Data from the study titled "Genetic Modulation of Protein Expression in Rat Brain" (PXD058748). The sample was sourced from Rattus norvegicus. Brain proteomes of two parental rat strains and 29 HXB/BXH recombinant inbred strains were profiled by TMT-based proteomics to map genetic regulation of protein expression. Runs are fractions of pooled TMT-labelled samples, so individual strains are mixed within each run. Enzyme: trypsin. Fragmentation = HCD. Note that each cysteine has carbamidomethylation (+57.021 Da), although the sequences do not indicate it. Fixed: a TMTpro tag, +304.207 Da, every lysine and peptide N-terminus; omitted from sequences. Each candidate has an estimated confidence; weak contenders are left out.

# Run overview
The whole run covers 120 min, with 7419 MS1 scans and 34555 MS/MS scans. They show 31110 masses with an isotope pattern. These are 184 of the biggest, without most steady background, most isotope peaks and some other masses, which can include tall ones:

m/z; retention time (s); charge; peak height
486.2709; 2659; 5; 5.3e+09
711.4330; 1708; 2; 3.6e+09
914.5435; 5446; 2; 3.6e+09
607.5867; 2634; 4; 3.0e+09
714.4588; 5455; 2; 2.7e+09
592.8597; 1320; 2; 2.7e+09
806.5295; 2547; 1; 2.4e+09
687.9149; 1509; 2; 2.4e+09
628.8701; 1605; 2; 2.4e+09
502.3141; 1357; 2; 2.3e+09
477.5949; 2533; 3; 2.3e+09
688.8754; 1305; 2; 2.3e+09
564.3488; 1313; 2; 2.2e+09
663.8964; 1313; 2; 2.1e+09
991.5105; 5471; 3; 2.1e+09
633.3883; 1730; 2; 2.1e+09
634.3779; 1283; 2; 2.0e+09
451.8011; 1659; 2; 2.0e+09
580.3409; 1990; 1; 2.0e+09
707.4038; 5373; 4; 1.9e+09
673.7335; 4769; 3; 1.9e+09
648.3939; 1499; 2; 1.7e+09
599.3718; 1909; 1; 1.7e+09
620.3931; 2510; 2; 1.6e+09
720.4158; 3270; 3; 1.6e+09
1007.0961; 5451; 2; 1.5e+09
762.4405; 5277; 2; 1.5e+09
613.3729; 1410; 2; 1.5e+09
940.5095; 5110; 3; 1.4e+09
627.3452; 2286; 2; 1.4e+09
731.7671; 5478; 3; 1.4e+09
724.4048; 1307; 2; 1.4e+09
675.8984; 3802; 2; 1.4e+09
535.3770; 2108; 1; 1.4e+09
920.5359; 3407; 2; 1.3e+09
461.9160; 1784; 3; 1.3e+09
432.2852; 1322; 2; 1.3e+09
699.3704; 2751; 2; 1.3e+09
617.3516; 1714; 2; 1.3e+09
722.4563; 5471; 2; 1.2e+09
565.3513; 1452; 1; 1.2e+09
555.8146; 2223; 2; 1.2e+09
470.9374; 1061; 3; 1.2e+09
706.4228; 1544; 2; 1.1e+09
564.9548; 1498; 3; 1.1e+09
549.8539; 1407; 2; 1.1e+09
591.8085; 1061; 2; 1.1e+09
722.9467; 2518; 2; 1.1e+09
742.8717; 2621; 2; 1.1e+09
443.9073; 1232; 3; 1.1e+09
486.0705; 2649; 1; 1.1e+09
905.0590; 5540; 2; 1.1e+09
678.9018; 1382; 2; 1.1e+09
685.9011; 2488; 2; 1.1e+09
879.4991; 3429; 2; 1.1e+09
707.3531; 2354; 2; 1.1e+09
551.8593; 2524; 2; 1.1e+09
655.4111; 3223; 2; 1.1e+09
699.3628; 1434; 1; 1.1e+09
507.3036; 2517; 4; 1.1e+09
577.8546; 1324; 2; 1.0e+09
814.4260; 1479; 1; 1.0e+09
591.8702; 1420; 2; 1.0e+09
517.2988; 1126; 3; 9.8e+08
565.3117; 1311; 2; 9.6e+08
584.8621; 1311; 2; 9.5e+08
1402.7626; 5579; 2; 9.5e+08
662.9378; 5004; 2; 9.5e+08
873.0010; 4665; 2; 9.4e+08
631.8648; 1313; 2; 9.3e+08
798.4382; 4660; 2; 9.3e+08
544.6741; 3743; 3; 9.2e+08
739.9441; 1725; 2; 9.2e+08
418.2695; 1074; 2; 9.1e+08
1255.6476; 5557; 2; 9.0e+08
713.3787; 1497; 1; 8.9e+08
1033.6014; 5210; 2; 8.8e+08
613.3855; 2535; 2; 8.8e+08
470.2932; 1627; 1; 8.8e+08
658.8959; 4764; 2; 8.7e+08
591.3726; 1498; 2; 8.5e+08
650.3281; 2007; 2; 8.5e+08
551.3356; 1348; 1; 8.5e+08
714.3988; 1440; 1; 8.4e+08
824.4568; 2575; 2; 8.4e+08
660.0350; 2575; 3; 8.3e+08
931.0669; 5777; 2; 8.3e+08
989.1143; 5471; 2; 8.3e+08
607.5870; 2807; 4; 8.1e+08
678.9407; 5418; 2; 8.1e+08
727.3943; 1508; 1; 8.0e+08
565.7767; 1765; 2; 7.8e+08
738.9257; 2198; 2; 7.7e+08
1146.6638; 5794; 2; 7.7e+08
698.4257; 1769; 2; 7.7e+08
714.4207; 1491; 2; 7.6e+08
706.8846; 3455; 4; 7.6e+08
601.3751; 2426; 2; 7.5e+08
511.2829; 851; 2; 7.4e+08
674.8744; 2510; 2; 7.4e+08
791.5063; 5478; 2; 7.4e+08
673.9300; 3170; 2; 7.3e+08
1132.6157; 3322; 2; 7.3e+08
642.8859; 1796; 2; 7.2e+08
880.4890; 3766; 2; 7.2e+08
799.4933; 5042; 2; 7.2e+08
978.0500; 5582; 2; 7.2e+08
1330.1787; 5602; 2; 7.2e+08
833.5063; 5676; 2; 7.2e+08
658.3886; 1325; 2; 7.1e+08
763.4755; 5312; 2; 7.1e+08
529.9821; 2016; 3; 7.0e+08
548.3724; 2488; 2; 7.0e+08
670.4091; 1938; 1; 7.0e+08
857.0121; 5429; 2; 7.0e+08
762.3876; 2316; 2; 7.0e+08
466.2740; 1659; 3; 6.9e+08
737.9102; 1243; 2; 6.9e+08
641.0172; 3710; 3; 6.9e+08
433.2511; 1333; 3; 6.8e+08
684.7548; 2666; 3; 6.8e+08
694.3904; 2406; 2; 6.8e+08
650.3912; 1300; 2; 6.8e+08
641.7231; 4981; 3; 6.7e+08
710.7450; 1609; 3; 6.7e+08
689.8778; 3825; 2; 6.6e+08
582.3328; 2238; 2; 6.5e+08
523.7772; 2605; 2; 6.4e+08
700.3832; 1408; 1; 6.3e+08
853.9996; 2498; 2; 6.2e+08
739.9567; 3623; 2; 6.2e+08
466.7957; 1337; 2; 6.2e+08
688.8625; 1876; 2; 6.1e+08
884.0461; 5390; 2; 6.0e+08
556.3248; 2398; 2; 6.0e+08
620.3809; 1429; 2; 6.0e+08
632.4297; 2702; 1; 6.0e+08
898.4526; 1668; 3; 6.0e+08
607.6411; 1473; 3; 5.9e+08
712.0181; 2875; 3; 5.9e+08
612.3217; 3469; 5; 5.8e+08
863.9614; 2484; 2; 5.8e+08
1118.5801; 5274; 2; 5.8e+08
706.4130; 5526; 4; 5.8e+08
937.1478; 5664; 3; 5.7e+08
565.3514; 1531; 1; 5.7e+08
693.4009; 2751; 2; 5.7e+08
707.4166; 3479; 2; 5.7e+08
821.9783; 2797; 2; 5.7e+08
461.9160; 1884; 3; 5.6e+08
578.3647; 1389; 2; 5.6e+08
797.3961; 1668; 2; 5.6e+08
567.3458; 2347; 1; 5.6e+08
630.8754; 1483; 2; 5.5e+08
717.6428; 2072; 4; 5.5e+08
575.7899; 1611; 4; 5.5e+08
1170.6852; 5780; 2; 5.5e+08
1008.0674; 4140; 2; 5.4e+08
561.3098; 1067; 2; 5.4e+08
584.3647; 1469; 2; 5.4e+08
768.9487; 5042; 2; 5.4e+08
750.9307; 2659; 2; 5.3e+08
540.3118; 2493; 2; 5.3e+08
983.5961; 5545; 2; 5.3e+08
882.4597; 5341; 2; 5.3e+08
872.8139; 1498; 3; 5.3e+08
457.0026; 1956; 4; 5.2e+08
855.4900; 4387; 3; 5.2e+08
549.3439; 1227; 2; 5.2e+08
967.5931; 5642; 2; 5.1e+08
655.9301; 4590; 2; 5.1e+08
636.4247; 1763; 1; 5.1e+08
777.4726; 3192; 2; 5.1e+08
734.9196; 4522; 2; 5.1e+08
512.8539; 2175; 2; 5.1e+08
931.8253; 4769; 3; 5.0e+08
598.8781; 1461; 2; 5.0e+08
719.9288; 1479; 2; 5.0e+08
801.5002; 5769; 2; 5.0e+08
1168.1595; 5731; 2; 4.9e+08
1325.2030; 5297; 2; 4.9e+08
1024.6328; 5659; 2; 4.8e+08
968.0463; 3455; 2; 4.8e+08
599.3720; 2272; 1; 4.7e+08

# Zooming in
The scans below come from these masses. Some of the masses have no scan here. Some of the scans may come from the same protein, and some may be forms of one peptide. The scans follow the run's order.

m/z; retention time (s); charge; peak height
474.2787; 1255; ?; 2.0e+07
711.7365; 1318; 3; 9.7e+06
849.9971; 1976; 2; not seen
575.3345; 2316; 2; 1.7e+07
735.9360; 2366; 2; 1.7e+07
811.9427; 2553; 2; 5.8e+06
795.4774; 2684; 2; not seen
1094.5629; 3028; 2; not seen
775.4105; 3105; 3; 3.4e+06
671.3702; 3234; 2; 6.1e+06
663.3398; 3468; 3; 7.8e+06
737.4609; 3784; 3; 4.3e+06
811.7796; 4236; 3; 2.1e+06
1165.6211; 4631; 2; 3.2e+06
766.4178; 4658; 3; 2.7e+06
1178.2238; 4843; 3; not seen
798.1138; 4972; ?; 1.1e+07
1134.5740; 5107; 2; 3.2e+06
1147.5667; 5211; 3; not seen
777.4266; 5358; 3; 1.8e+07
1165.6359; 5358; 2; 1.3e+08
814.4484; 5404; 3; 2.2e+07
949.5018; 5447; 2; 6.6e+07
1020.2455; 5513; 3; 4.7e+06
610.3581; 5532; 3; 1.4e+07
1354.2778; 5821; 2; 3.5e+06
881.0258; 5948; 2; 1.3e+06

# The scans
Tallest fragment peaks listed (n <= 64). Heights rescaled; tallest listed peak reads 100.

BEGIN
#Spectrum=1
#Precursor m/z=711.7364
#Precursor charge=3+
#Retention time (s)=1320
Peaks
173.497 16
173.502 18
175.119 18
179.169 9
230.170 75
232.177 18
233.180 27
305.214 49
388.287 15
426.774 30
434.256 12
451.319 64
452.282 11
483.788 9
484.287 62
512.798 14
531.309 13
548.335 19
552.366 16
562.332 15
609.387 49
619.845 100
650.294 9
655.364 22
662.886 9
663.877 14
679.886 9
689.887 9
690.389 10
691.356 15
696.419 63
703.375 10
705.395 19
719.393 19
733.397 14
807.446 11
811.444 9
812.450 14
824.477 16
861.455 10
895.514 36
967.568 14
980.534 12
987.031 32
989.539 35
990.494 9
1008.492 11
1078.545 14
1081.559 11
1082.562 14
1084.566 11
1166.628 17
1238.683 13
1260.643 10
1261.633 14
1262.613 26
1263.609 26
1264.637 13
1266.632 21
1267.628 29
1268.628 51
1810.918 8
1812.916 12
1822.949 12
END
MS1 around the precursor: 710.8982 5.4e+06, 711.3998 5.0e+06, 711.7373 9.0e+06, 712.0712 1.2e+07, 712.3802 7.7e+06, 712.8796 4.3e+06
Candidate sequences:
- KDDGVDAQSGTK - 99%
Protein: E3 ubiquitin-protein ligase HERC2 (Herc2, A0A0G2JUC9)
Assignments:
619.845	b(6)²⁺
451.319	y(1)
696.419	y(4)
484.287	b(3)²⁺
305.214	cleaved tag
609.387	y(3)
895.514	y(6)
426.774	b(2)²⁺
655.364	b(7)²⁺
719.393	b(8)²⁺
1166.628	y(9)
824.477	y(5)
552.366	y(2)
562.332	b(5)²⁺
967.568	b(3)
512.798	b(4)²⁺
1264.637	y(10)-NH3
1238.683	b(6)
807.446	y(5)-NH3

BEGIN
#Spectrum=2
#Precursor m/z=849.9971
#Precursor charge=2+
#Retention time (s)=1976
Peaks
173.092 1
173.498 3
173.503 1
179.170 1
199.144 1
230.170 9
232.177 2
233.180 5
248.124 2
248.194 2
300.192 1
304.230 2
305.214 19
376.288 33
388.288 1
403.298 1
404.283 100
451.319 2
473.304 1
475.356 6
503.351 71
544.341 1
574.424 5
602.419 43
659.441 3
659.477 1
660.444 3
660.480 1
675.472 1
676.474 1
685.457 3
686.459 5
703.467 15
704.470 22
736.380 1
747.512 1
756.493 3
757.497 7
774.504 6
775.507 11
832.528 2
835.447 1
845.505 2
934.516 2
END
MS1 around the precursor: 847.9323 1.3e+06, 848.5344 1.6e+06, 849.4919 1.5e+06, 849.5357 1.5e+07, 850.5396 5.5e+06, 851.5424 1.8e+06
Candidate sequences:
- TGGSEVVVTNK - 90%
Protein: E3 ubiquitin-protein ligase NEDD4 (Nedd4, Q62940)
Assignments:
305.214	cleaved tag
451.319	y(1)
934.516	b(7)
835.447	b(6)
736.380	b(5)
473.304	y(6)-H2O²⁺

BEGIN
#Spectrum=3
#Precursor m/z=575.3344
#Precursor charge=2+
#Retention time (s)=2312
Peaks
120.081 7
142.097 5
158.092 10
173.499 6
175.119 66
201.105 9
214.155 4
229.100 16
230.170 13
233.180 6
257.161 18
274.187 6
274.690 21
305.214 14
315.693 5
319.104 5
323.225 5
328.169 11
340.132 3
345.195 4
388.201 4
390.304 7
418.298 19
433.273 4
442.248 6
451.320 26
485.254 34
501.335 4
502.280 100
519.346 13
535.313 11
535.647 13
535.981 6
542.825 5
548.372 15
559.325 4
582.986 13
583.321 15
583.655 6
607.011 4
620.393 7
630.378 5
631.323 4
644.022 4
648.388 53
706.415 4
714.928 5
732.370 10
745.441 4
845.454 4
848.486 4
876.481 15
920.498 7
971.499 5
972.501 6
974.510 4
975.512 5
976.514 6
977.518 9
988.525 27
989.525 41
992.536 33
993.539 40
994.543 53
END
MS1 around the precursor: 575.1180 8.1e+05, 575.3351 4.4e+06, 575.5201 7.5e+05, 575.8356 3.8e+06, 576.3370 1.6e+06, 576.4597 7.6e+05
Candidate sequences:
- LTEPMVR - 99%
Protein: NADH-ubiquinone oxidoreductase 75 kDa subunit, mitochondrial (Ndufs1, Q66HF1)
Assignments:
502.280	y(4)
175.119	y(1)
648.388	b(3)
485.254	y(4)-NH3
418.298	b(1)
257.161	y(2)-NH3
229.100	internal PM
876.481	b(5)
305.214	cleaved tag
519.346	b(2)
328.169	internal PMV
158.092	y(1)-NH3
732.370	y(6)
201.105	internal PM-CO
620.393	a(3)
390.304	a(1)
274.187	y(2)
630.378	b(3)-H2O
388.201	y(3)-NH3
501.335	b(2)-H2O
848.486	a(5)
631.323	y(5)
745.441	b(4)

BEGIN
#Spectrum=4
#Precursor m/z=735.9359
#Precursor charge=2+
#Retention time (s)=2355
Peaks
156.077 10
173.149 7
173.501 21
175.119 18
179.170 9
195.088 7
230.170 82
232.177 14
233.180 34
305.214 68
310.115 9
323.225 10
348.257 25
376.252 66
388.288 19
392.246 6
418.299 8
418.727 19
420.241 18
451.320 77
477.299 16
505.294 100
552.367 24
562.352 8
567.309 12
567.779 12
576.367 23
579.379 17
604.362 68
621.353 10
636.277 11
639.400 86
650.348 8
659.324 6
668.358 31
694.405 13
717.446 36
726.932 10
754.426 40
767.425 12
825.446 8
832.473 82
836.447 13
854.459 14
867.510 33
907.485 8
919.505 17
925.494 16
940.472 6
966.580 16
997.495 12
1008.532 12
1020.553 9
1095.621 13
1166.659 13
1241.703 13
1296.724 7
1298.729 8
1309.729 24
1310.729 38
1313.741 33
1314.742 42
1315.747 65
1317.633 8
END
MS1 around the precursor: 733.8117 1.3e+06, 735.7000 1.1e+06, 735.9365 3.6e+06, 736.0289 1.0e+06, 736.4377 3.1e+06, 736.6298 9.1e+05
Candidate sequences:
- AEVLDSTK - 99%
Protein: Cytochrome b-c1 complex subunit Rieske, mitochondrial (Uqcrfs1, P20788)
Assignments:
505.294	b(2)
639.400	y(3)
832.473	b(5)
451.320	y(1)
604.362	b(3)
305.214	cleaved tag
376.252	b(1)
754.426	y(4)
717.446	b(4)
867.510	y(5)
348.257	a(1)
552.367	y(2)
576.367	a(3)
919.505	b(6)
477.299	a(2)
966.580	y(6)
1095.621	y(7)
726.932	precursor-H2O²⁺
1020.553	b(7)

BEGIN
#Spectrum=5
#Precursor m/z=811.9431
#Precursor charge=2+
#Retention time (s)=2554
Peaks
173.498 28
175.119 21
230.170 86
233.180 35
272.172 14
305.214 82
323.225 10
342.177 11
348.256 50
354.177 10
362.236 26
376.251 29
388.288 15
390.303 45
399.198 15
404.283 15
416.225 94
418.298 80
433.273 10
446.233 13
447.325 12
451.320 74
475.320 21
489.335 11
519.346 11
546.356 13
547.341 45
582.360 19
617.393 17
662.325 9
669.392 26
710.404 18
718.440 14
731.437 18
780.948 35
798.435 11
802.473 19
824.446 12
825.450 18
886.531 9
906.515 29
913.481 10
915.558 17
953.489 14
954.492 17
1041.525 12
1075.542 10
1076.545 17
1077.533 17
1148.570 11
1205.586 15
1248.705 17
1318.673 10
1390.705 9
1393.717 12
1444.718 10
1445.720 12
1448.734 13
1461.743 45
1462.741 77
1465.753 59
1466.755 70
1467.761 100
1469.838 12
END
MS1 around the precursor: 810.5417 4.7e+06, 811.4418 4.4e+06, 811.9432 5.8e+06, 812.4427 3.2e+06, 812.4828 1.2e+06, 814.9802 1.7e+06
Candidate sequences:
- GLAGQALYEGPSR - 99%
Protein: Potassium channel subfamily T member 1 (Kcnt1, Q9Z258)
Assignments:
416.225	y(4)
305.214	cleaved tag
362.236	b(1)
475.320	b(2)
175.119	y(1)
802.473	b(6)
731.437	b(5)
1077.533	y(10)
915.558	b(7)
399.198	y(4)-NH3
546.356	b(3)
447.325	a(2)
1148.570	y(11)
342.177	y(3)-NH3
Apparently also in the isolation window: IEYNESMK, 2+, precursor 811.44. Ions: y(1) 451.320, b(2) 547.341, y(2) 582.360, y(3) 669.392, b(3) 710.404, y(4) 798.435, b(4) 824.446, b(5) 953.489, y(6) 1075.542

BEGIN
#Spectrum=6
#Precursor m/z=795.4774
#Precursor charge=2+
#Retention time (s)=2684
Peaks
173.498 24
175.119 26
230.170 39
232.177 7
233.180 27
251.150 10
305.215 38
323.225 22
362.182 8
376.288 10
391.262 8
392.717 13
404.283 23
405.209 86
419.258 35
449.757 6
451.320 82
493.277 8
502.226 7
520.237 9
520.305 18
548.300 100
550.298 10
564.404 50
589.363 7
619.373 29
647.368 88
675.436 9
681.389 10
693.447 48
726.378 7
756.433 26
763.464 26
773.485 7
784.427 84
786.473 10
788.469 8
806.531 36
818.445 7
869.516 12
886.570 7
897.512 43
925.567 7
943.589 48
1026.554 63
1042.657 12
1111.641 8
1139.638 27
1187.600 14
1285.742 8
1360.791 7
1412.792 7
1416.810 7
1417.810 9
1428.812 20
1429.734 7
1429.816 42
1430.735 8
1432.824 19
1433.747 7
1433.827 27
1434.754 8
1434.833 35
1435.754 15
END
Candidate sequences:
- NEVHLEIK - 99%
Protein: Neuronal cell adhesion molecule (Nrcam, P97686)
Assignments:
548.300	b(2)
647.368	b(3)
784.427	b(4)
451.320	y(1)
1026.554	b(6)
564.404	y(2)
943.589	y(5)
693.447	y(3)
897.512	b(5)
305.215	cleaved tag
806.531	y(4)
419.258	b(1)
619.373	a(3)
1139.638	b(7)
756.433	a(4)
520.305	a(2)
392.717	b(4)²⁺
1042.657	y(6)
869.516	a(5)
251.150	internal HL
786.473	precursor-H2O²⁺
675.436	y(3)-H2O
391.262	a(1)
1111.641	a(7)
493.277	internal HLEI

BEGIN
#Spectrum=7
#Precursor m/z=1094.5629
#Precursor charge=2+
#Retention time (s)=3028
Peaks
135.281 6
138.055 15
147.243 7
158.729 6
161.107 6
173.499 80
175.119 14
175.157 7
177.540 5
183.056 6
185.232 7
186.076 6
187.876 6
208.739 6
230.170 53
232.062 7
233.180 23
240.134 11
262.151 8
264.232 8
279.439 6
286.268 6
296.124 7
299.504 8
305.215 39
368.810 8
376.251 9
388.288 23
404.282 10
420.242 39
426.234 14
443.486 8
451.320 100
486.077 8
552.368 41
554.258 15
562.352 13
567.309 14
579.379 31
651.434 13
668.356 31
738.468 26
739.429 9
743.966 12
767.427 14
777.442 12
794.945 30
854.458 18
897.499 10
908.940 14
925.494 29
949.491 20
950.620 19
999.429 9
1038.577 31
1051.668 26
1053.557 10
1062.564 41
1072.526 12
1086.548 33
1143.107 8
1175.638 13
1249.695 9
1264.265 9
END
Candidate sequences:
- DFTVSALHGDM(ox)DQK - 99%
Protein: Eukaryotic initiation factor 4A-II (Eif4a2, Q5RKI1)
Assignments:
451.320	y(1)
1062.564	precursor-CH4SO²⁺
420.242	b(1)
305.215	cleaved tag
1086.548	y(7)-CH4SO
668.356	b(3)
579.379	y(2)
1038.577	b(7)
925.494	b(6)
949.491	y(6)-CH4SO
854.458	b(5)
767.427	b(4)
567.309	b(2)
1175.638	b(8)
562.352	y(2)-NH3
777.442	y(4)-CH4SO
897.499	a(6)
739.429	a(4)

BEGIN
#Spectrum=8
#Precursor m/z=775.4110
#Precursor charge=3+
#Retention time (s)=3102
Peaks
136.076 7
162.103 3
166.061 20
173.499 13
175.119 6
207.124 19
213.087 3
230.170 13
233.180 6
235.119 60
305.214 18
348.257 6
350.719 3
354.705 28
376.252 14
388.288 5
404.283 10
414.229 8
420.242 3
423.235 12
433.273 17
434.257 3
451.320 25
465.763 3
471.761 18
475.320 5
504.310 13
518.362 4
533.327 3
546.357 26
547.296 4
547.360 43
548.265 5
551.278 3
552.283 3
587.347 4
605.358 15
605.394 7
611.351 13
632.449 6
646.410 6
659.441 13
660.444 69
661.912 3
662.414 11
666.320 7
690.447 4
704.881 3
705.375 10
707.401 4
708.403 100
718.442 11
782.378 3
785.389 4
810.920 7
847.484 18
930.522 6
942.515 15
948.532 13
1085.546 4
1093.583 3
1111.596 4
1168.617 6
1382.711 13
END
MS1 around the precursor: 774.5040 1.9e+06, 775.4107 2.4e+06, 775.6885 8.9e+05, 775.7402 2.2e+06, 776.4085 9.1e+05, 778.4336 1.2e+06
Candidate sequences:
- AQTLETYGVDPHPCK - 99%
Protein: FERM domain containing 5 (Frmd5, A0ABK0LPZ1)
Assignments:
708.403	y(3)
235.119	internal PH
354.705	y(3)²⁺
451.320	y(1)
207.124	internal PH-CO
471.761	y(5)²⁺
847.484	b(5)
305.214	cleaved tag
942.515	y(5)
605.358	b(3)
376.252	b(1)
948.532	b(6)
611.351	y(2)
504.310	b(2)
1382.711	b(10)
423.235	y(4)²⁺
718.442	b(4)
136.076	Imm-Y
348.257	a(1)
930.522	b(6)-H2O
1168.617	b(8)
1111.596	b(7)
690.447	a(4)
587.347	b(3)-H2O
213.087	internal DP
1093.583	b(7)-H2O

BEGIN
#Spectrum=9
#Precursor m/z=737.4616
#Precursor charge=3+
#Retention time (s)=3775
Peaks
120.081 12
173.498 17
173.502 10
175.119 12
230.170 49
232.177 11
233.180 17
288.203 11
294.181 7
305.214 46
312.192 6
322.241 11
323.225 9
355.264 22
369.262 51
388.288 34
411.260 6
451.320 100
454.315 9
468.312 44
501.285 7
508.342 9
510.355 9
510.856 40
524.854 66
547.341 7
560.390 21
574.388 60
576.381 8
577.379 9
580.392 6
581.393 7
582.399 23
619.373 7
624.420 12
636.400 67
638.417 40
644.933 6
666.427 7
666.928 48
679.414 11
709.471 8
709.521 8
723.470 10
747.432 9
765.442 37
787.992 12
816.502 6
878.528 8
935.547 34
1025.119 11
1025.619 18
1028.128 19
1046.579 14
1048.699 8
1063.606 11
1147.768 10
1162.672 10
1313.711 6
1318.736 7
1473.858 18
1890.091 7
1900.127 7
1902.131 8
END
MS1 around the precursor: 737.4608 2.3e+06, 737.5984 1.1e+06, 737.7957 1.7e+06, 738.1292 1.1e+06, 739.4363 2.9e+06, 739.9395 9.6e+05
Candidate sequences:
- KPTLVQGLEGQK - 99%
Protein: E3 ubiquitin-protein ligase HERC2 (Herc2, A0A0G2JUC9)
Assignments:
451.320	y(1)
636.400	y(3)
524.854	b(4)²⁺
574.388	b(5)²⁺
369.262	b(1)²⁺
666.928	b(7)²⁺
305.214	cleaved tag
468.312	b(3)²⁺
638.417	b(6)²⁺
765.442	y(4)
935.547	y(6)
1473.858	y(11)
1046.579	y(7)-NH3
787.992	b(9)²⁺
1063.606	y(7)
1162.672	y(8)
1147.768	b(5)
723.470	b(8)²⁺
747.432	y(4)-H2O
709.521	a(1)
1048.699	b(4)
878.528	y(5)
294.181	internal PTL-H2O
619.373	y(3)-NH3
312.192	internal PTL
411.260	internal PTLV
816.502	b(10)²⁺

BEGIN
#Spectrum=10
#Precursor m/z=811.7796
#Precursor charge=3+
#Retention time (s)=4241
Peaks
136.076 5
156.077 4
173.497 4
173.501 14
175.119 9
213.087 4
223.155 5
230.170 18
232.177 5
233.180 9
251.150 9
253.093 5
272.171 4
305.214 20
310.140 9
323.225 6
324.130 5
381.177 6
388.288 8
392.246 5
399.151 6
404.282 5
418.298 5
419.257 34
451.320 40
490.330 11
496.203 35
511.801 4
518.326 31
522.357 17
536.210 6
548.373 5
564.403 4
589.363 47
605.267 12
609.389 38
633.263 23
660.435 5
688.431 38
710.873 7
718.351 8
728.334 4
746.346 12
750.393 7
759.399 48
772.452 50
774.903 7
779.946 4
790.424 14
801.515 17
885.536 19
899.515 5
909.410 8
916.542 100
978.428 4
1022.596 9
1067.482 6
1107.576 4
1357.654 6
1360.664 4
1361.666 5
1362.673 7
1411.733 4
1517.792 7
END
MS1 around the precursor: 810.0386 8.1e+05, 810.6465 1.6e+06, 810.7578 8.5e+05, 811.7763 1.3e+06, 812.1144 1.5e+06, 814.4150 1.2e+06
Candidate sequences:
- NVAVLDPPDADHLYSAK - 99%
Protein: Cell division cycle and apoptosis regulator protein 1 (Ccar1, D4A2P1)
Assignments:
916.542	b(6)
772.452	y(4)
759.399	y(11)²⁺
589.363	b(3)
451.320	y(1)
688.431	b(4)
609.389	y(3)
496.203	internal PPDAD
419.257	b(1)
518.326	b(2)
633.263	internal PPDADH
305.214	cleaved tag
885.536	y(5)
801.515	b(5)
522.357	y(2)
490.330	a(2)
310.140	internal DPP
251.150	internal HL
1022.596	y(6)
750.393	y(11)-H2O²⁺
774.903	b(12)²⁺
710.873	y(10)²⁺
1517.792	y(11)
381.177	internal PPDA
536.210	internal PDADH
399.151	internal PDAD
136.076	Imm-Y
324.130	internal ADH
899.515	b(6)-NH3
253.093	internal DH
660.435	a(4)
223.155	internal HL-CO
213.087	internal DP
511.801	y(6)²⁺
1411.733	b(11)

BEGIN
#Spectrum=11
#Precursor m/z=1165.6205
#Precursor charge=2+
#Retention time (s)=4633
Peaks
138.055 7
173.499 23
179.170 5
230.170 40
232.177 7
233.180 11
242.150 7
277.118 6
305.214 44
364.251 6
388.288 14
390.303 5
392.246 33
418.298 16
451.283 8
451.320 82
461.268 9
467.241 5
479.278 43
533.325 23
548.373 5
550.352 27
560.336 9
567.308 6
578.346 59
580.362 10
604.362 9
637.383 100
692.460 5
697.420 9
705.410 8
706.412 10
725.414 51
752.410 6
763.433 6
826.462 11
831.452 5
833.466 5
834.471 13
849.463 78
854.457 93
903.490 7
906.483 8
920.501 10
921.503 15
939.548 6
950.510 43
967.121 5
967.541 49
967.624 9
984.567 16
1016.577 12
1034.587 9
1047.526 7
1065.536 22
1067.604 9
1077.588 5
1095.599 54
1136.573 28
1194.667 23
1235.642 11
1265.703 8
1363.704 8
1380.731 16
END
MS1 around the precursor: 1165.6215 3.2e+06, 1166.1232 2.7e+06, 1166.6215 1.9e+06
Candidate sequences:
- SSVFELQVADTPDGEK - 99%
Protein: Protocadherin 7 (Pcdh7, A0A8I6AB03)
Assignments:
637.383	y(3)
854.457	b(5)
451.320	y(1)
849.463	y(5)
578.346	b(3)
1095.599	b(7)
725.414	b(4)
967.541	b(6)
305.214	cleaved tag
950.510	y(6)
479.278	b(2)
392.246	b(1)
1136.573	y(8)
550.352	a(3)
1194.667	b(8)
1065.536	y(7)
1380.731	b(10)
1235.642	y(9)
826.462	a(5)
580.362	y(2)
560.336	b(3)-H2O
697.420	a(4)
461.268	b(2)-H2O
1067.604	a(7)
451.283	a(2)
1363.704	y(10)
1265.703	b(9)
242.150	internal LQ
1047.526	y(7)-H2O
939.548	a(6)
364.251	a(1)
277.118	internal FE
752.410	y(4)
1077.588	b(7)-H2O
831.452	y(5)-H2O

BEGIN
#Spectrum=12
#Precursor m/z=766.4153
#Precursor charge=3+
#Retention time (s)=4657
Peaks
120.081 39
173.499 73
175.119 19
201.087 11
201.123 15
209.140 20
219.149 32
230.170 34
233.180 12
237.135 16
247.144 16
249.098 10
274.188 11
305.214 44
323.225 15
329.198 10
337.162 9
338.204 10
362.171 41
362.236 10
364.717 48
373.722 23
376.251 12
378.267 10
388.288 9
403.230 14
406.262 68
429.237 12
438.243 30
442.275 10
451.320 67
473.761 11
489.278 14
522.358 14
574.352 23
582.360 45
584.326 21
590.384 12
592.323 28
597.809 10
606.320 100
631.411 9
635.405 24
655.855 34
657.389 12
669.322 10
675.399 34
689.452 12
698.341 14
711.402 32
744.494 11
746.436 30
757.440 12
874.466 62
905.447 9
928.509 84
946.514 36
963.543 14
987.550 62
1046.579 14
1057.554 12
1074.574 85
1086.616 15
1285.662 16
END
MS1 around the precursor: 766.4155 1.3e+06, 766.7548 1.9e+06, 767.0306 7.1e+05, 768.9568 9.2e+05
Candidate sequences:
- TPATAEAQHVIYEMK - 90%
Protein: Ethanolamine-phosphate phospho-lyase (Etnppl, M0R7F6)
Assignments:
606.320	b(9)²⁺
1074.574	b(8)
928.509	b(7)-H2O
406.262	b(1)
451.320	y(1)
987.550	y(5)
874.466	y(4)
582.360	y(2)
305.214	cleaved tag
946.514	b(7)
675.399	b(4)
655.855	b(10)²⁺
711.402	y(3)
746.436	b(5)
574.352	b(3)
209.140	internal HV-CO
237.135	internal HV
1086.616	y(6)
1046.579	a(8)
657.389	b(4)-H2O
1057.554	b(8)-NH3
201.087	internal AE
597.809	b(9)-NH3²⁺
378.267	a(1)
337.162	internal AQH

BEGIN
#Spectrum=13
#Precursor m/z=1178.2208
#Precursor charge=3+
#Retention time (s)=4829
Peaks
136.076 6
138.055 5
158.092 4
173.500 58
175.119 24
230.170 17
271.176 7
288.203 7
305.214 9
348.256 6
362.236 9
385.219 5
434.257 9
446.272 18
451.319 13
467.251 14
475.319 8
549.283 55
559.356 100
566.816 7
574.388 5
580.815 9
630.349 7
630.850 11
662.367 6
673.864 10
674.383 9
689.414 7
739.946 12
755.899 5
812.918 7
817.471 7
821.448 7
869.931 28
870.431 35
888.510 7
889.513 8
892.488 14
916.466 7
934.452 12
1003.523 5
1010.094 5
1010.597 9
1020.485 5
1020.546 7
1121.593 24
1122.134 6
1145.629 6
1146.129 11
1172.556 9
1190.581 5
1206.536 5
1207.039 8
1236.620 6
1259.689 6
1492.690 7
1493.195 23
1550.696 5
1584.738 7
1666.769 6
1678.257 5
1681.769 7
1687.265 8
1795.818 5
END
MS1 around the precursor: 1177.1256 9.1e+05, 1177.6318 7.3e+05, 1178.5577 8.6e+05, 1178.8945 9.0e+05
Candidate sequences:
- EDIRDNIVSYNDEGGGEEDTQAFDIGTLR - 99%
Protein: Cadherin-6 (Cdh6, P55280)
Assignments:
559.356	y(5)
549.283	b(2)
870.431	b(12)²⁺ iso1
869.931	b(12)²⁺
175.119	y(1)
1121.593	y(10)
1493.195	y(27)²⁺ iso1
446.272	y(4)
892.488	y(8)
467.251	b(5)²⁺
934.452	b(13)²⁺
630.850	b(8)²⁺ iso1
673.864	b(9)²⁺
580.815	b(7)²⁺
674.383	y(6)
305.214	cleaved tag
1172.556	precursor-NH3³⁺
434.257	b(1)
1207.039	b(19)²⁺ iso1
630.349	b(8)²⁺
1020.546	y(9)
288.203	y(2)
821.448	y(7)
271.176	y(2)-NH3
1492.690	y(27)²⁺
916.466	b(5)-NH3
1259.689	b(8)
1236.620	y(11)
136.076	Imm-Y
662.367	b(3)
385.219	internal DIR
1206.536	b(19)²⁺
1003.523	y(9)-NH3
158.092	y(1)-NH3

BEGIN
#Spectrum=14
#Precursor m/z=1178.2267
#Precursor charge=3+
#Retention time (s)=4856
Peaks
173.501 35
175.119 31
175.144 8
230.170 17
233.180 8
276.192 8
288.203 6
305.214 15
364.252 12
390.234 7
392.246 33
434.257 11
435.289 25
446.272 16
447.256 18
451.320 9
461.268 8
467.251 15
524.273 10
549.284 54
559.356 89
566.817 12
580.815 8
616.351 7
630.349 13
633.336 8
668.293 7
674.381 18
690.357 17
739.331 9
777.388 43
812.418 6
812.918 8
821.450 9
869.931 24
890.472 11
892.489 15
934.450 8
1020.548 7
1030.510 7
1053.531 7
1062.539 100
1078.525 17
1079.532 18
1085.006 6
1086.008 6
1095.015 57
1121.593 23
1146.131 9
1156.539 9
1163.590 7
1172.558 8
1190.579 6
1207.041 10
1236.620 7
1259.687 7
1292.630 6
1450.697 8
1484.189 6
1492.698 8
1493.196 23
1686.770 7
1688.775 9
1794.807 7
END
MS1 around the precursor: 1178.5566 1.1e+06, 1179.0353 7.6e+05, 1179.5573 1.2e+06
The same precursor as scan 13 and at about the same time. Recurring here: scan 13's y(5), y(6), y(7), y(8), y(9), y(10), y(11) and y(27)²⁺.
Candidate sequences:
- EDIRDNIVSYNDEGGGEEDTQAFDIGTLR - 98%
Protein: Cadherin-6 (Cdh6, P55280)
Assignments:
559.356	y(5)
549.284	b(2)
175.119	y(1)
869.931	b(12)²⁺
1493.196	y(27)²⁺ iso1
1121.593	y(10)
674.381	y(6)
446.272	y(4)
467.251	b(5)²⁺
305.214	cleaved tag
892.489	y(8)
630.349	b(8)²⁺
434.257	b(1)
524.273	b(6)²⁺
821.450	y(7)
1172.558	precursor-NH3³⁺
1492.698	y(27)²⁺
580.815	b(7)²⁺
934.450	b(13)²⁺
812.918	b(11)²⁺ iso1
1236.620	y(11)
1030.510	b(6)-NH3
1020.548	y(9)
1259.687	b(8)
1794.807	y(17)
288.203	y(2)
812.418	b(11)²⁺
1484.189	y(27)-NH3²⁺

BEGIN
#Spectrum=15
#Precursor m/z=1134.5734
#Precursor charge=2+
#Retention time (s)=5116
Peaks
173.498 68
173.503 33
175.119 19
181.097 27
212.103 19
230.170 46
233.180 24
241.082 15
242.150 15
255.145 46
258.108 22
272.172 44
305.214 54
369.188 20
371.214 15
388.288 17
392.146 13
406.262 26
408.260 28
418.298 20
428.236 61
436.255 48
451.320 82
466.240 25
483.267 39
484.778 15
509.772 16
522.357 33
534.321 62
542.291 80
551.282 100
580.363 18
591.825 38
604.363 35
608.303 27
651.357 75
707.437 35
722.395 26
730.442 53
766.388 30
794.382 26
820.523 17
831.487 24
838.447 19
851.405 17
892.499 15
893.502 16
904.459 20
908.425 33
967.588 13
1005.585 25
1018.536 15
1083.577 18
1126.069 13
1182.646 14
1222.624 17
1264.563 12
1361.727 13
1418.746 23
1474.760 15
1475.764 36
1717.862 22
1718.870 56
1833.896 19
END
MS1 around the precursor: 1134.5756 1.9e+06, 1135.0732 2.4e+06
Candidate sequences:
- MDGWGGPEELGLAPAPNPR - 99%
Protein: Shisa family member 7 (Shisa7, D3ZPJ0)
Assignments:
551.282	b(2)
651.357	y(6)
305.214	cleaved tag
436.255	b(1)
255.145	y(2)-NH3
272.172	y(2)
483.267	y(4)
908.425	b(6)
766.388	a(4)
408.260	a(1)
608.303	b(3)
722.395	y(7)
794.382	b(4)
466.240	y(4)-NH3
1005.585	y(10)
1717.862	y(17)
369.188	y(3)-NH3
212.103	internal GGP
175.119	y(1)
851.405	b(5)
893.502	y(9) iso1
1474.760	y(15)
892.499	y(9)
242.150	internal GLA
1126.069	precursor-NH3²⁺

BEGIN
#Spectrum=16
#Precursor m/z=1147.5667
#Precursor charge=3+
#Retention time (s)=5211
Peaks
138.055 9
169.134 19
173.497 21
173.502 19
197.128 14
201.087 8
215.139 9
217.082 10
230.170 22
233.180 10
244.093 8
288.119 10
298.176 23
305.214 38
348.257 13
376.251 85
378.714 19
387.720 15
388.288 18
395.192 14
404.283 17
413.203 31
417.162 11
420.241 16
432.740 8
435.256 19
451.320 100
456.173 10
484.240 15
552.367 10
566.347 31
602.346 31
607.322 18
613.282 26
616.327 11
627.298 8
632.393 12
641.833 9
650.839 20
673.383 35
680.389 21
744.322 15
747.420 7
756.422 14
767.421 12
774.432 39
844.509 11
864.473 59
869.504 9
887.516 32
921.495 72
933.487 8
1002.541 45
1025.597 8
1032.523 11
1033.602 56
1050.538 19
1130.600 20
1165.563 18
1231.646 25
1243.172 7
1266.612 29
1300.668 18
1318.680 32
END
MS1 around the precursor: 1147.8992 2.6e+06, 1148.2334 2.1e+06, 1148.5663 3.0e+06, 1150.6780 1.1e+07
Candidate sequences:
- APEATLDQTSPVTDAEMLTDEGPSNDK - 99%
Protein: Family with sequence similarity 169, member A (Fam169a, A0A8I6G2A6)
Assignments:
451.320	y(1)
376.251	b(1)
921.495	y(6)
864.473	y(5)
1002.541	b(7)
774.432	b(5)
305.214	cleaved tag
673.383	b(4)
1318.680	b(10)
887.516	b(6)
566.347	y(2)
413.203	internal PVTD
602.346	b(3)
1266.612	y(9)
613.282	internal PVTDAE
1231.646	b(9)
298.176	internal PVT
680.389	y(3)
1130.600	b(8)
169.134	internal PV-CO
1050.538	y(7)
1165.563	y(8)
1300.668	b(10)-H2O
484.240	internal PVTDA
197.128	internal PV
756.422	b(5)-H2O
348.257	a(1)
767.421	y(4)
417.162	internal TDAE
1032.523	y(7)-H2O
217.082	internal TD
288.119	internal TDA
869.504	b(6)-H2O
215.139	internal TL
432.740	y(5)²⁺
627.298	internal PEATLD
201.087	internal EA
244.093	internal DQ

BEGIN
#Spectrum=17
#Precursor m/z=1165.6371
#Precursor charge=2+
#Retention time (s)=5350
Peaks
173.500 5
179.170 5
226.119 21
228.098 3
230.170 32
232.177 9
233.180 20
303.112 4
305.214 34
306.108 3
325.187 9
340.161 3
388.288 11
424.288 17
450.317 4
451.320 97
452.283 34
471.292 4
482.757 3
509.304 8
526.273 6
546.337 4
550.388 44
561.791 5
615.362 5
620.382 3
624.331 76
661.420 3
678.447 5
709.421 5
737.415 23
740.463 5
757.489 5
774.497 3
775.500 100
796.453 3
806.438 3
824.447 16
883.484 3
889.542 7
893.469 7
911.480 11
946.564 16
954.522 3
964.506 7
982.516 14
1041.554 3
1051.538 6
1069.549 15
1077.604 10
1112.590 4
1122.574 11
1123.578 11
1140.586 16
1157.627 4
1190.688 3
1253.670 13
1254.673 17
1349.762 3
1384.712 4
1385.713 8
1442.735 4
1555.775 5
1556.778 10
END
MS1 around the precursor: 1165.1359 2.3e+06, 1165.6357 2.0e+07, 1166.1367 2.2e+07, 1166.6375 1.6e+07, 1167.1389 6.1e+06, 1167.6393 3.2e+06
Candidate sequences:
- FGDLSSASAIMGNPQVK - 99%
Protein: Hemoglobin subunit beta-2 (P11517) (or a close relative)
Assignments:
775.500	y(4)
451.320	y(1)
624.331	b(3)
550.388	y(2)
305.214	cleaved tag
452.283	b(1)
737.415	b(4)
226.119	internal PQ
424.288	a(1)
1254.673	b(10) iso1
946.564	y(6)
1140.586	b(9)
824.447	b(5)
1069.549	b(8)
982.516	b(7)
1253.670	b(10)
911.480	b(6)
1123.578	b(9)-H2O iso1
1122.574	b(9)-H2O
1077.604	y(7)
325.187	internal PQV
509.304	b(2)
889.542	y(5)
893.469	b(6)-H2O
964.506	b(7)-H2O
1051.538	b(8)-H2O
678.447	y(3)
1555.775	b(13)
757.489	y(4)-H2O
709.421	a(4)
303.112	internal MGN
1384.712	b(11)
1112.590	a(9)
1190.688	y(8)
883.484	a(6)
796.453	a(5)
340.161	internal NPQ
661.420	y(3)-NH3
954.522	a(7)
806.438	b(5)-H2O
1041.554	a(8)

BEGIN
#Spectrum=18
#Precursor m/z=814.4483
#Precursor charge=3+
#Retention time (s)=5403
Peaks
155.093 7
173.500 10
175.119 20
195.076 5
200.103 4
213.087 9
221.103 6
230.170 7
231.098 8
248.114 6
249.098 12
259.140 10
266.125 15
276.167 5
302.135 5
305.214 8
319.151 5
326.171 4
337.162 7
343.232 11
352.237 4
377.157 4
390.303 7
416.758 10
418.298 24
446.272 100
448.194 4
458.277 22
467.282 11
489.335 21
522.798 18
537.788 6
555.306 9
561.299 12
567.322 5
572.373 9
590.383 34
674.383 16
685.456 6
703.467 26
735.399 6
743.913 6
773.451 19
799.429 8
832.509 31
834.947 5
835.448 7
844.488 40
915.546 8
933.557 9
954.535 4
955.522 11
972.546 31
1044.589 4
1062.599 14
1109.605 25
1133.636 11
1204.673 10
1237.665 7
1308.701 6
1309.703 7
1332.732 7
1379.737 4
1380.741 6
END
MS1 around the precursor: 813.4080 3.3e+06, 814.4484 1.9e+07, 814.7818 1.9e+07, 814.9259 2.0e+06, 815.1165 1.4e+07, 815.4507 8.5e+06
Candidate sequences:
- LATLETEAAQHQAVIDGLTR - 99%
Protein: Protein phosphatase 1 regulatory subunit 21 (Ppp1r21, F1LYZ8)
Assignments:
446.272	y(4)
844.488	y(8)
590.383	b(3)
832.509	b(5)
972.546	y(9)
703.467	b(4)
1109.605	y(10)
418.298	b(1)
489.335	b(2)
175.119	y(1)
773.451	y(7)
674.383	y(6)
266.125	internal QH
1062.599	b(7)
561.299	y(5)
1133.636	b(8)
955.522	y(9)-NH3
259.140	y(2)-NH3
1204.673	b(9)
933.557	b(6)
572.373	b(3)-H2O
555.306	y(10)²⁺
213.087	internal ET-H2O
799.429	b(12)²⁺
305.214	cleaved tag
231.098	internal ET
915.546	b(6)-H2O
835.448	b(13)²⁺ iso1
1309.703	y(12) iso1
1332.732	b(10)
337.162	internal AQH
1237.665	y(11)
390.303	a(1)
685.456	b(4)-H2O
1380.741	y(13) iso1
735.399	b(11)²⁺
1308.701	y(12)
276.167	y(2)
302.135	internal TEA
834.947	b(13)²⁺
954.535	y(9)-H2O
200.103	internal AQ
1379.737	y(13)
1044.589	b(7)-H2O

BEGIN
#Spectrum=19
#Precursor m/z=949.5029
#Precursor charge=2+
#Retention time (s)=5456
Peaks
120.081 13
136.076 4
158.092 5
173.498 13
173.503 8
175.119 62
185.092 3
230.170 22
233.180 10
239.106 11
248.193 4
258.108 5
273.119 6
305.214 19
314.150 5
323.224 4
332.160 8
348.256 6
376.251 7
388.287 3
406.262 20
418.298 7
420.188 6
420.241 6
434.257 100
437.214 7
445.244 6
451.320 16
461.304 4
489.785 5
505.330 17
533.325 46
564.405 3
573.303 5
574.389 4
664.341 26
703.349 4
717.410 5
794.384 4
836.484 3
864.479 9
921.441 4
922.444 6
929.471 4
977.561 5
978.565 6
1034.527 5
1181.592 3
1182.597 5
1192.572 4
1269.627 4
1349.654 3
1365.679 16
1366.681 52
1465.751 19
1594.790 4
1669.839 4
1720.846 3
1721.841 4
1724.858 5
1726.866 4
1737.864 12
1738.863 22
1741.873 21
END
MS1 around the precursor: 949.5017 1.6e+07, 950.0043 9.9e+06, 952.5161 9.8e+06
Candidate sequences:
- EVPSFLQEGAVFDR - 99%
Protein: 1-phosphatidylinositol 4,5-bisphosphate phosphodiesterase beta-4 (Plcb4, Q9QW07)
Assignments:
434.257	b(1)
175.119	y(1)
533.325	b(2)
664.341	y(6)
406.262	a(1)
305.214	cleaved tag
505.330	a(2)
1365.679	y(12)
120.081	Imm-F
864.479	b(5)
332.160	internal PSF
437.214	y(3)
273.119	y(2)-NH3
445.244	internal PSFL
978.565	b(6) iso1
420.188	y(3)-NH3
1034.527	y(9)
573.303	internal PSFLQ
977.561	b(6)
158.092	y(1)-NH3
258.108	internal QE
314.150	internal PSF-H2O
717.410	b(4)
921.441	y(8)
185.092	internal PS
1181.592	y(10)
836.484	a(5)

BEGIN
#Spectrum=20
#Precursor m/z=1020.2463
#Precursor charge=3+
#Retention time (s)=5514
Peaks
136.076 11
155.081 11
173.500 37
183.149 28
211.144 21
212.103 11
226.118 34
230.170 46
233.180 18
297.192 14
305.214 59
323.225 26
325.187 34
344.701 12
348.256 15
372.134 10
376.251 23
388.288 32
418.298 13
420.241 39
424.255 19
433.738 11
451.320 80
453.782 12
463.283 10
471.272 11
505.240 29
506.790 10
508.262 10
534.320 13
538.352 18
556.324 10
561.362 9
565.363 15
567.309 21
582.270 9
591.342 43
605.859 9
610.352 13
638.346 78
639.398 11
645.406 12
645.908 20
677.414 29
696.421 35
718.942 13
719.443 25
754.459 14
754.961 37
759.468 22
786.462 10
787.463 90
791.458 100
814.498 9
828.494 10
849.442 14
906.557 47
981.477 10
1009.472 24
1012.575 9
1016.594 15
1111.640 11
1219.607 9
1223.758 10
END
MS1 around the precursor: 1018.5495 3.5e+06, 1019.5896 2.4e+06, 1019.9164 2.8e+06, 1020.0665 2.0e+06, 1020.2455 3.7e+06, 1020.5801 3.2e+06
Candidate sequences:
- DFAPNCPLYVQILKPENK - 99%
Protein: Potassium channel subfamily T member 1 (Kcnt1, Q9Z258) (or a close relative)
Assignments:
791.458	y(4)
451.320	y(1)
638.346	b(3)
305.214	cleaved tag
420.241	b(1)
1009.472	b(6)
567.309	b(2)
565.363	y(2)
849.442	b(5)
610.352	a(3)
136.076	Imm-Y
372.134	internal PNC
1223.758	y(5)
981.477	a(6)
1219.607	b(8)
582.270	internal PNCPL

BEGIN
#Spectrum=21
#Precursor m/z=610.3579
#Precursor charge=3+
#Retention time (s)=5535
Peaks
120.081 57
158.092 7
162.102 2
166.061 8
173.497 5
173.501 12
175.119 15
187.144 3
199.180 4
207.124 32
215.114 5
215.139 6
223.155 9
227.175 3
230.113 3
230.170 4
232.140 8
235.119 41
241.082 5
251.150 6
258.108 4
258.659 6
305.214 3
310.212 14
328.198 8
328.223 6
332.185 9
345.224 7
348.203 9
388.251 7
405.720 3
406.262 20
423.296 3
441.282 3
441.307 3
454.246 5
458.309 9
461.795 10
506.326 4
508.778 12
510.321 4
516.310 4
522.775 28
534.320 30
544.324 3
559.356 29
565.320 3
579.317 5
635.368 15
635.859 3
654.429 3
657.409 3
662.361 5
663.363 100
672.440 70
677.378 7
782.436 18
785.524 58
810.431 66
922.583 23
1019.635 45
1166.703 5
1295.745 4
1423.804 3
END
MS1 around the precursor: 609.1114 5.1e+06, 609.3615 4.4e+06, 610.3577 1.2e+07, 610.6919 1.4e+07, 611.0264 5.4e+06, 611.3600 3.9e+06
Candidate sequences:
- TQEFPHILTLIGR - 99%
Protein: Endoplasmic reticulum aminopeptidase 1 (Erap1, Q9JJ22)
Assignments:
663.363	b(3)
672.440	y(6)
810.431	b(4)
785.524	y(7)
120.081	Imm-F
1019.635	y(9)
235.119	internal PH
207.124	internal PH-CO
534.320	b(2)
559.356	y(5)
522.775	b(6)²⁺
922.583	y(8)
406.262	b(1)
782.436	a(4)
635.368	a(3)
175.119	y(1)
310.212	internal ILT-H2O
461.795	y(8)²⁺
223.155	internal HI-CO
458.309	y(4)
348.203	internal PHI
328.198	y(3)-NH3
232.140	y(2)
158.092	y(1)-NH3
345.224	y(3)
677.378	b(9)-H2O²⁺
328.223	internal ILT
215.139	internal LT
251.150	internal HI
579.317	b(7)²⁺
215.114	y(2)-NH3
1166.703	y(10)
510.321	y(9)²⁺
516.310	b(2)-H2O
1295.745	y(11)
258.108	internal QE
199.180	internal IL-CO
506.326	a(2)
230.113	internal QE-CO
441.307	internal ILTL
654.429	y(6)-H2O
635.859	b(8)²⁺
305.214	cleaved tag
227.175	internal IL
187.144	internal LT-CO
441.282	y(4)-NH3
1423.804	y(12)

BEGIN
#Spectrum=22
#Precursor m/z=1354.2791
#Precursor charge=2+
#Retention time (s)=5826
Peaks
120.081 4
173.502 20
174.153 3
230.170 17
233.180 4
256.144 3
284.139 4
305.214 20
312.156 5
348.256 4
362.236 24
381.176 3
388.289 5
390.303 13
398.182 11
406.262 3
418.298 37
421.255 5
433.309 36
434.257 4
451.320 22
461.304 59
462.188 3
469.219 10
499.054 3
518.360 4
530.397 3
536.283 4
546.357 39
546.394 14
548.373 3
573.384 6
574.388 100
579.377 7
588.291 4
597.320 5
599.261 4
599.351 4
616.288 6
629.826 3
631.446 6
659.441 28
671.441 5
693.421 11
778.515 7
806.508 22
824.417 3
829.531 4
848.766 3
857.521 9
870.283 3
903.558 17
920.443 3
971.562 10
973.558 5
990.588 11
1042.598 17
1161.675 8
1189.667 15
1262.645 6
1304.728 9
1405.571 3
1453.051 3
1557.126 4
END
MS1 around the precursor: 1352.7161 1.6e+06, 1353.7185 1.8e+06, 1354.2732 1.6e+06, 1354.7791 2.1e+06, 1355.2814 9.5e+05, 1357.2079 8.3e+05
Candidate sequences:
- IQIFPVDSAIDTISPLNQK - 99%
Protein: Protein phosphatase 1 regulatory subunit 21 (Ppp1r21, F1LYZ8)
Assignments:
546.357	b(2)
418.298	b(1)
433.309	y(1)-H2O
659.441	b(3)
451.320	y(1)
806.508	b(4)
305.214	cleaved tag
903.558	b(5)
390.303	a(1)
693.421	y(3)
990.588	y(6)
579.377	y(2)
778.515	a(4)
631.446	a(3)
312.156	internal PVD
973.558	y(6)-NH3
518.360	a(2)
120.081	Imm-F

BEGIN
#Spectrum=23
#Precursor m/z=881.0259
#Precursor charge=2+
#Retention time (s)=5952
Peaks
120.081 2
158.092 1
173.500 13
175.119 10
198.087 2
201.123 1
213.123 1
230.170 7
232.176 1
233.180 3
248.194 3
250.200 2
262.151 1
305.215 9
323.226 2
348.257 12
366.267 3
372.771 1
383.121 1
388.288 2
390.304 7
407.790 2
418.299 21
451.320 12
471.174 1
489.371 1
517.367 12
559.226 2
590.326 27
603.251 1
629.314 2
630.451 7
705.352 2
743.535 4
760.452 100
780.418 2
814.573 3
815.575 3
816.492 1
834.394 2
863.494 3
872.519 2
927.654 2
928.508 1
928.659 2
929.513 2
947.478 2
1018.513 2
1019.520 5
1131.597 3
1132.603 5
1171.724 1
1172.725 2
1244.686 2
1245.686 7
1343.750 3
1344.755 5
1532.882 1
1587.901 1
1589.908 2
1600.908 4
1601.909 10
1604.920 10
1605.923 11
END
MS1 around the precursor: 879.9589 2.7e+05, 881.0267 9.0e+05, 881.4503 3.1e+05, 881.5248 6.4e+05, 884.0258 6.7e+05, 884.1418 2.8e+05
Candidate sequences:
- LVLLALEDGSALSR - 99%
Protein: RING-type E3 ubiquitin transferase (Rc3h2, A6JET0)
Assignments:
590.326	y(6)
418.299	b(1)
517.367	b(2)
175.119	y(1)
305.215	cleaved tag
630.451	b(3)
390.304	a(1)
1344.755	y(13) iso1
743.535	b(4)
1343.750	y(13)
814.573	b(5)
1131.597	y(11)
947.478	y(9)
1018.513	y(10)
872.519	precursor-NH3²⁺
834.394	y(8)
1172.725	b(8) iso1
928.659	b(6) iso1
1244.686	y(12)
705.352	y(7)
927.654	b(6)
158.092	y(1)-NH3
1171.724	b(8)
489.371	a(2)
262.151	y(2)

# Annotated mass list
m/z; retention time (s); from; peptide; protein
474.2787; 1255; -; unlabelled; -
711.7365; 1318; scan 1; KDDGVDAQSGTK; Herc2
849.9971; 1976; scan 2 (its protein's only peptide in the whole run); TGGSEVVVTNK; Nedd4 (rests on one peptide)
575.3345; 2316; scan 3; LTEPMVR; Ndufs1
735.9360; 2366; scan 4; AEVLDSTK; Uqcrfs1
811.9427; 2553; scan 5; GLAGQALYEGPSR; Kcnt1
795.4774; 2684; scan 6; NEVHLEIK; Nrcam
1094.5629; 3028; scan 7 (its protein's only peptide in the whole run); DFTVSALHGDM(ox)DQK; Eif4a2 (rests on one peptide)
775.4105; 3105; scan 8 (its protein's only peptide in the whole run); AQTLETYGVDPHPCK; Frmd5 (rests on one peptide)
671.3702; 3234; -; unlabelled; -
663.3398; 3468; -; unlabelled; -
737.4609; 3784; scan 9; KPTLVQGLEGQK; Herc2
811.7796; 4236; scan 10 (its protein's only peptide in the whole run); NVAVLDPPDADHLYSAK; Ccar1 (rests on one peptide)
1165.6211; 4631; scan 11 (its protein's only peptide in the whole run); SSVFELQVADTPDGEK; Pcdh7 (rests on one peptide)
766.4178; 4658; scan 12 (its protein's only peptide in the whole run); TPATAEAQHVIYEMK; Etnppl (rests on one peptide)
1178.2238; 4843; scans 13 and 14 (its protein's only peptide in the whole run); EDIRDNIVSYNDEGGGEEDTQAFDIGTLR; Cdh6 (rests on one peptide)
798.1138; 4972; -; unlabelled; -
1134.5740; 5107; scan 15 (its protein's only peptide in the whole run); MDGWGGPEELGLAPAPNPR; Shisa7 (rests on one peptide)
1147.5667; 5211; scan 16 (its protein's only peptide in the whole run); APEATLDQTSPVTDAEMLTDEGPSNDK; Fam169a (rests on one peptide)
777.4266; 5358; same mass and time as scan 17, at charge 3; FGDLSSASAIMGNPQVK; Hemoglobin subunit beta-2 (P11517) (or a close relative)
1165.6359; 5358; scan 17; FGDLSSASAIMGNPQVK; Hemoglobin subunit beta-2 (P11517) (or a close relative)
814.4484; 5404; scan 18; LATLETEAAQHQAVIDGLTR; Ppp1r21
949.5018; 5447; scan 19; EVPSFLQEGAVFDR; Plcb4
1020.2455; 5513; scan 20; DFAPNCPLYVQILKPENK; Kcnt1 (or a close relative)
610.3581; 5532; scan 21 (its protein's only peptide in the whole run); TQEFPHILTLIGR; Erap1 (rests on one peptide)
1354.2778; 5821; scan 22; IQIFPVDSAIDTISPLNQK; Ppp1r21
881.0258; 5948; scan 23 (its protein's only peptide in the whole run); LVLLALEDGSALSR; Rc3h2 (rests on one peptide)

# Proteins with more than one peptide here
- Scans 1 and 9: 2 peptides of E3 ubiquitin-protein ligase HERC2 (Herc2, A0A0G2JUC9). These scans cover residues 62-73 and 3300-3311 of its 4836 residues.
- Scans 5 and 20: 2 peptides of Potassium channel subfamily T member 1 (Kcnt1, Q9Z258). These scans cover residues 461-478 and 628-640 of its 1239 residues. 1 of the peptides could also come from a close relative.
- Scans 18 and 22: 2 peptides of Protein phosphatase 1 regulatory subunit 21 (Ppp1r21, F1LYZ8). These scans cover residues 144-163 and 281-299 of its 780 residues.